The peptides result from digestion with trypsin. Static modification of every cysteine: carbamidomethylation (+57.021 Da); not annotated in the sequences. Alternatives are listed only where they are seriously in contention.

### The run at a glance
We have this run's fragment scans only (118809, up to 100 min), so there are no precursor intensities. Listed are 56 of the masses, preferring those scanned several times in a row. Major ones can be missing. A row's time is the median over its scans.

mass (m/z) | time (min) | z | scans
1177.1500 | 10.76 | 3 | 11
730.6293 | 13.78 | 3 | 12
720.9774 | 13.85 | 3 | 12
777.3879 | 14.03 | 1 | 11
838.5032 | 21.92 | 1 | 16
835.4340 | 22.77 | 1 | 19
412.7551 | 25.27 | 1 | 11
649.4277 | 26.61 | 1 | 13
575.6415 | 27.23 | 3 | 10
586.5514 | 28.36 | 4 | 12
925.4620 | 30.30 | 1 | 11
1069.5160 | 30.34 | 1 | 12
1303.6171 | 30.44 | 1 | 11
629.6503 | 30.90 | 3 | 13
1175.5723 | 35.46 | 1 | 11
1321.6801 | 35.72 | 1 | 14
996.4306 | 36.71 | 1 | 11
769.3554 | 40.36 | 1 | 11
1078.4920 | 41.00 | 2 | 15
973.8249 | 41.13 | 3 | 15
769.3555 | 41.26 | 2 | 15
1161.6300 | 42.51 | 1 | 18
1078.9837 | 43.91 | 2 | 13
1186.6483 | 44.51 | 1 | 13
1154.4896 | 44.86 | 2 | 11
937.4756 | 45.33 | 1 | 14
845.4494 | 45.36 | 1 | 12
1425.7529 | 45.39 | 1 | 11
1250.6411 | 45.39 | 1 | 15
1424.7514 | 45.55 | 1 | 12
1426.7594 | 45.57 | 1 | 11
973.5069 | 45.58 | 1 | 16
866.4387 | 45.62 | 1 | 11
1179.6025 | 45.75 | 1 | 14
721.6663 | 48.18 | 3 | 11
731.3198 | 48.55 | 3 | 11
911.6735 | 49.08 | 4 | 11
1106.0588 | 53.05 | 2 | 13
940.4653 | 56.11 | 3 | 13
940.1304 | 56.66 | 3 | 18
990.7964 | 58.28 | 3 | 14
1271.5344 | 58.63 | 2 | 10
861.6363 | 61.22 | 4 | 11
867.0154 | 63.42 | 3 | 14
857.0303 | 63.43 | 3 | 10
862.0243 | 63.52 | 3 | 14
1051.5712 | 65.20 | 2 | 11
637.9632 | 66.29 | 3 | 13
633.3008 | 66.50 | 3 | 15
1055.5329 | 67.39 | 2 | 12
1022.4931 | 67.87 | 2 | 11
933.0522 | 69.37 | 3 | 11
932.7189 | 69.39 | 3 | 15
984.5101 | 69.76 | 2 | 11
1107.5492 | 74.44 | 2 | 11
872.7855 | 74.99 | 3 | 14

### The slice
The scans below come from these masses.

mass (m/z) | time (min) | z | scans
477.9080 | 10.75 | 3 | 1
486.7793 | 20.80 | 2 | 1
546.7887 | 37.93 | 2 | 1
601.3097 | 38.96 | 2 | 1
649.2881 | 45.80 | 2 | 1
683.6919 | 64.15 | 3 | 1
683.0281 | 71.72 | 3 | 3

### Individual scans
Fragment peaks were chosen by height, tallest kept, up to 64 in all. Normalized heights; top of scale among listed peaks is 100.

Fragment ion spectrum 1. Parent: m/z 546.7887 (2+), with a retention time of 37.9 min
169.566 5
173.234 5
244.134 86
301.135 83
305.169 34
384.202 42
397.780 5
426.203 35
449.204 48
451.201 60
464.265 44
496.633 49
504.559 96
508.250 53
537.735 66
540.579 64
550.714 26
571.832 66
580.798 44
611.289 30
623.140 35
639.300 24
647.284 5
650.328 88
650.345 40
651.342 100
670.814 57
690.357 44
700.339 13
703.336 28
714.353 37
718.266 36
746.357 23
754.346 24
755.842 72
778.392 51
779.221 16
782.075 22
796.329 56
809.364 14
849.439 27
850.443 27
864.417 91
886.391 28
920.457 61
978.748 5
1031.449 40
ID: TAAAQWAAFR
Match confidence: 99%
Fragment annotation: {"244.134": "b3", "426.203": "b5-NH3", "464.265": "y4", "611.289": "b6-H2O", "650.345": "y5", "700.339": "b7", "754.346": "b8-NH3", "778.392": "y6", "849.439": "y7", "850.443": "y7+i", "920.457": "y8"}

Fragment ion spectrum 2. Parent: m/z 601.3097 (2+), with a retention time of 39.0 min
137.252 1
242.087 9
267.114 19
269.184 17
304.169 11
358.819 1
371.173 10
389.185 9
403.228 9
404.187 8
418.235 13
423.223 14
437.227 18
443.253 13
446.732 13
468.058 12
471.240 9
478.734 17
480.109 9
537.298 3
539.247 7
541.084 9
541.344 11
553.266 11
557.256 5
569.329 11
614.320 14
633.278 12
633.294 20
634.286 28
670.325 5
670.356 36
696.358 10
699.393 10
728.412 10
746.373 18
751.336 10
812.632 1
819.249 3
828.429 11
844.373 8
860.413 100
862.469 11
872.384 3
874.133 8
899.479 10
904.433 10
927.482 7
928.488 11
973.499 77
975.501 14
ID: EVLNLDDVER
Match confidence: 99%
Fragment annotation: {"403.228": "y3", "478.734": "y8-NH3²⁺", "569.329": "b5", "633.278": "y5", "746.373": "y6", "860.413": "y7", "973.499": "y8"}

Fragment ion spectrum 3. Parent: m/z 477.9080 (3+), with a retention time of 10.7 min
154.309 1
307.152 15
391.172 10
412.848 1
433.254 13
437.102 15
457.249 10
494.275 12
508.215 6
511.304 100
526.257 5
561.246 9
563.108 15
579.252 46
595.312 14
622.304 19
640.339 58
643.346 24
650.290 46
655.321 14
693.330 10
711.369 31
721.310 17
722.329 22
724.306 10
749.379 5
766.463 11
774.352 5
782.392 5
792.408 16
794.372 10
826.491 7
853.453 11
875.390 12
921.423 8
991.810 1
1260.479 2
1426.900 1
ID: HPSDAAAAAEPPAAR
Match confidence: 90%
Fragment annotation: {"494.275": "y5-NH3", "508.215": "b5", "511.304": "y5", "561.246": "b6-H2O", "579.252": "b6", "640.339": "y6", "650.290": "b7", "711.369": "y7", "774.352": "b9-H2O", "853.453": "y9"}

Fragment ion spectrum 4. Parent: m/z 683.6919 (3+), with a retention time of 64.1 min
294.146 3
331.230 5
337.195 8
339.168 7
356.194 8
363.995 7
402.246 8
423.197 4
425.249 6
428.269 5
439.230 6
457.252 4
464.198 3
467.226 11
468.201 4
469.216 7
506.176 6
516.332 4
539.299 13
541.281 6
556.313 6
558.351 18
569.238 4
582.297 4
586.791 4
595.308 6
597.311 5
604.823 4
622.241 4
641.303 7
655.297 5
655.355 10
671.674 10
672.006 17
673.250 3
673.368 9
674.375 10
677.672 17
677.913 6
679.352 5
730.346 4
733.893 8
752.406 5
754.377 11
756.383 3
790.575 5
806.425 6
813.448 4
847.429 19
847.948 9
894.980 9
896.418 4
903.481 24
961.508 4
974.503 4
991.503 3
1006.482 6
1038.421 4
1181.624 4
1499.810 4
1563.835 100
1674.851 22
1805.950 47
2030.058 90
ID: QNLEPLFEQYIN(deam)NLRR picked at isotope +1
Match confidence: 45%
Fragment annotation: {"337.195": "y5²⁺", "339.168": "b3-NH3", "356.194": "b3", "467.226": "b4-H2O", "468.201": "b4-NH3", "539.299": "y8²⁺", "558.351": "y4", "582.297": "b5", "595.308": "y9-NH3²⁺", "673.368": "y5", "674.375": "y5+i", "677.672": "prec-NH3³⁺", "733.893": "y11²⁺", "894.980": "y14-NH3²⁺", "903.481": "y14²⁺", "1563.835": "y12", "1674.851": "y13-H2O", "1805.950": "y14"}

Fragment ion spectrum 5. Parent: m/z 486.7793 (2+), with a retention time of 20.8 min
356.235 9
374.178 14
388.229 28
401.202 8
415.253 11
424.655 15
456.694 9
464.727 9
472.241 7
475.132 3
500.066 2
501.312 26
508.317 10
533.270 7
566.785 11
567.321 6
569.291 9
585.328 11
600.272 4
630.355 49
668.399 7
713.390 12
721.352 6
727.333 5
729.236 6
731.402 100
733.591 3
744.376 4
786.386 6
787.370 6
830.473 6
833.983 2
ID: AAVTELAAAR
Match confidence: 99%
Fragment annotation: {"388.229": "y4", "401.202": "AVTE internal", "472.241": "b5", "501.312": "y5", "585.328": "b6", "630.355": "y6", "713.390": "y7-H2O", "731.402": "y7", "830.473": "y8"}

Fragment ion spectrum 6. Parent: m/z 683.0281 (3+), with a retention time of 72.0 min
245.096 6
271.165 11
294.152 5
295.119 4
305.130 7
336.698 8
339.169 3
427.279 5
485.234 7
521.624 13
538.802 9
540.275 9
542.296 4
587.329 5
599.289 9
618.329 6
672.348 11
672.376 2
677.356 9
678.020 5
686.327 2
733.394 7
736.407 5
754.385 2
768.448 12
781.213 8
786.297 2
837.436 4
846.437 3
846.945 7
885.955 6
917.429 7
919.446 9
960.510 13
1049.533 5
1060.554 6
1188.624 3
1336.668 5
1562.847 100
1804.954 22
ID: QNLEPLFEQYINNLRR
Match confidence: 90%
Fragment annotation: {"271.165": "y4-NH3²⁺", "336.698": "y5²⁺", "339.169": "b3-NH3", "427.279": "y3-NH3", "485.234": "b4", "538.802": "y8²⁺", "677.356": "prec-NH3³⁺", "733.394": "y11²⁺", "768.448": "y6-NH3", "837.436": "y13-H2O²⁺", "846.437": "y13²⁺", "1188.624": "y9-NH3", "1562.847": "y12", "1804.954": "y14"}

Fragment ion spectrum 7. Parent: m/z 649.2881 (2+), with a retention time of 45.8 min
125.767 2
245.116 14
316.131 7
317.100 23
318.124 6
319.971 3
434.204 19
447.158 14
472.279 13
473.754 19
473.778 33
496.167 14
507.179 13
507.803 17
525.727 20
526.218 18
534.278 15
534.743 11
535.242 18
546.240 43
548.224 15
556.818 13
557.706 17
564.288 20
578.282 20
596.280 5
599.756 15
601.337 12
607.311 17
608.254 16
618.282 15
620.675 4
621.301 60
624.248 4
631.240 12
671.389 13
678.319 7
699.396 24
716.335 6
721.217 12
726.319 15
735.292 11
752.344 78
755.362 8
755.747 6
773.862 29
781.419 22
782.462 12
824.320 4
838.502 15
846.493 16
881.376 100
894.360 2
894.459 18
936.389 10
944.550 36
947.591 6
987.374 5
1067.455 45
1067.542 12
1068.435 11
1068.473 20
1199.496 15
ID: VMWEMGEPYR
Match confidence: 99%
Fragment annotation: {"447.158": "EMGE internal", "525.727": "y8-NH3²⁺", "546.240": "b4", "564.288": "y4", "599.756": "y9²⁺", "621.301": "y5", "752.344": "y6", "881.376": "y7", "1067.455": "y8"}

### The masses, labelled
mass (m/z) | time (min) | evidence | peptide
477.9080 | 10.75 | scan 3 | HPSDAAAAAEPPAAR
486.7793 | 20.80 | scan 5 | AAVTELAAAR
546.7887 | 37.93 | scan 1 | TAAAQWAAFR
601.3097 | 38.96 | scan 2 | EVLNLDDVER
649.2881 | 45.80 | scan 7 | VMWEMGEPYR
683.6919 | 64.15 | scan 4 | QNLEPLFEQYIN(deam)NLRR picked at isotope +1 (only a guess)
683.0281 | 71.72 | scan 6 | QNLEPLFEQYINNLRR